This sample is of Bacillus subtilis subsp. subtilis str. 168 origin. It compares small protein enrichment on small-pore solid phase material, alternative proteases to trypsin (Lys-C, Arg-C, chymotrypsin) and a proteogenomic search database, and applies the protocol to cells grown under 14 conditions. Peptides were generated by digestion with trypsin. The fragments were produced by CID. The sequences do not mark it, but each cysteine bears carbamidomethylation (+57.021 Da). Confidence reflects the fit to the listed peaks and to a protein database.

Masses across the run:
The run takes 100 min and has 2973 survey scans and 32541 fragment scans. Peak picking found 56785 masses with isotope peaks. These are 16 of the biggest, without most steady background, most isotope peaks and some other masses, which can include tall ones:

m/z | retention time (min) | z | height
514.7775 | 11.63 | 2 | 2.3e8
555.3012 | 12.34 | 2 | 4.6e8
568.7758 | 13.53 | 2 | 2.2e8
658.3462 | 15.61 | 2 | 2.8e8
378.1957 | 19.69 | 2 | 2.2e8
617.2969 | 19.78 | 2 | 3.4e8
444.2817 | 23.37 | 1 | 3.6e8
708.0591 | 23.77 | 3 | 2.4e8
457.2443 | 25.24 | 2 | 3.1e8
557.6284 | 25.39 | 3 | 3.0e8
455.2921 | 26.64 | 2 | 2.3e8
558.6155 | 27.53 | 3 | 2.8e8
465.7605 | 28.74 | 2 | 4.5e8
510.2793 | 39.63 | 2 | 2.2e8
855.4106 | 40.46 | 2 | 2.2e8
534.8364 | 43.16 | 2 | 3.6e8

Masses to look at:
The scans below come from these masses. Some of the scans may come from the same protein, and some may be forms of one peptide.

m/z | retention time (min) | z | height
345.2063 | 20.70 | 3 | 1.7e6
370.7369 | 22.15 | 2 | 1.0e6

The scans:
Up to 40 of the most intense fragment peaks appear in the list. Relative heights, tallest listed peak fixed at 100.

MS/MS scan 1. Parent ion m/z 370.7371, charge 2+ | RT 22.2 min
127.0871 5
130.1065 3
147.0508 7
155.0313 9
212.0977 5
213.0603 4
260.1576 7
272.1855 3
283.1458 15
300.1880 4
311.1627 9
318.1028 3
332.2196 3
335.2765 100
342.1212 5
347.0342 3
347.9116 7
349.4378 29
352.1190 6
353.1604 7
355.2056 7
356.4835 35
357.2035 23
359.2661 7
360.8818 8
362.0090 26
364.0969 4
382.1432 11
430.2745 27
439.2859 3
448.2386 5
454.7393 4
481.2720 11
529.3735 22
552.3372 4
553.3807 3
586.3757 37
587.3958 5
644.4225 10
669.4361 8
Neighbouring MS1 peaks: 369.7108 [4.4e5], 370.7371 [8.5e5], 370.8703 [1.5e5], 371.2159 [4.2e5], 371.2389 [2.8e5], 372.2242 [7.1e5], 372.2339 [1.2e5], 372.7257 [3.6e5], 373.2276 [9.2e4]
Fragment annotation:
529.3735 y5
212.0977 b2 +PN
311.1627 b3 +V
481.2720 b5 +VA
Interpretation: PNVVAIK (confidence 0.55); something unlisted (confidence 0.45)
From: 4-hydroxy-tetrahydrodipicolinate synthase (dapA, Q04796), if the peptide is right

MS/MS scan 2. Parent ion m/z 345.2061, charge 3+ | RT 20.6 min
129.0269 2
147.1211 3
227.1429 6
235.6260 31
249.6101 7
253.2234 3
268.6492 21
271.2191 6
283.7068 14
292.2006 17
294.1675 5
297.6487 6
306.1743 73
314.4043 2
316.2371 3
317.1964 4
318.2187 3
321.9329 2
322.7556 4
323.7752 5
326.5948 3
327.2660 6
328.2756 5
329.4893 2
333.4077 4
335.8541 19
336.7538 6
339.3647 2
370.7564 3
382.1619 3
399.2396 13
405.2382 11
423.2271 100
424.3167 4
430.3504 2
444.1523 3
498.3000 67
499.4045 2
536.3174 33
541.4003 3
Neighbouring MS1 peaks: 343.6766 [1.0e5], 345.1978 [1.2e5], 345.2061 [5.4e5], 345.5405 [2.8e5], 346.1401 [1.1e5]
Fragment annotation: nothing assigned
Interpretation: none found

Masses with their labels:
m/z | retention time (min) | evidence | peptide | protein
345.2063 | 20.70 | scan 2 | no label | -
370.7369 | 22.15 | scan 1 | PNVVAIK (uncertain) | dapA, if the peptide is right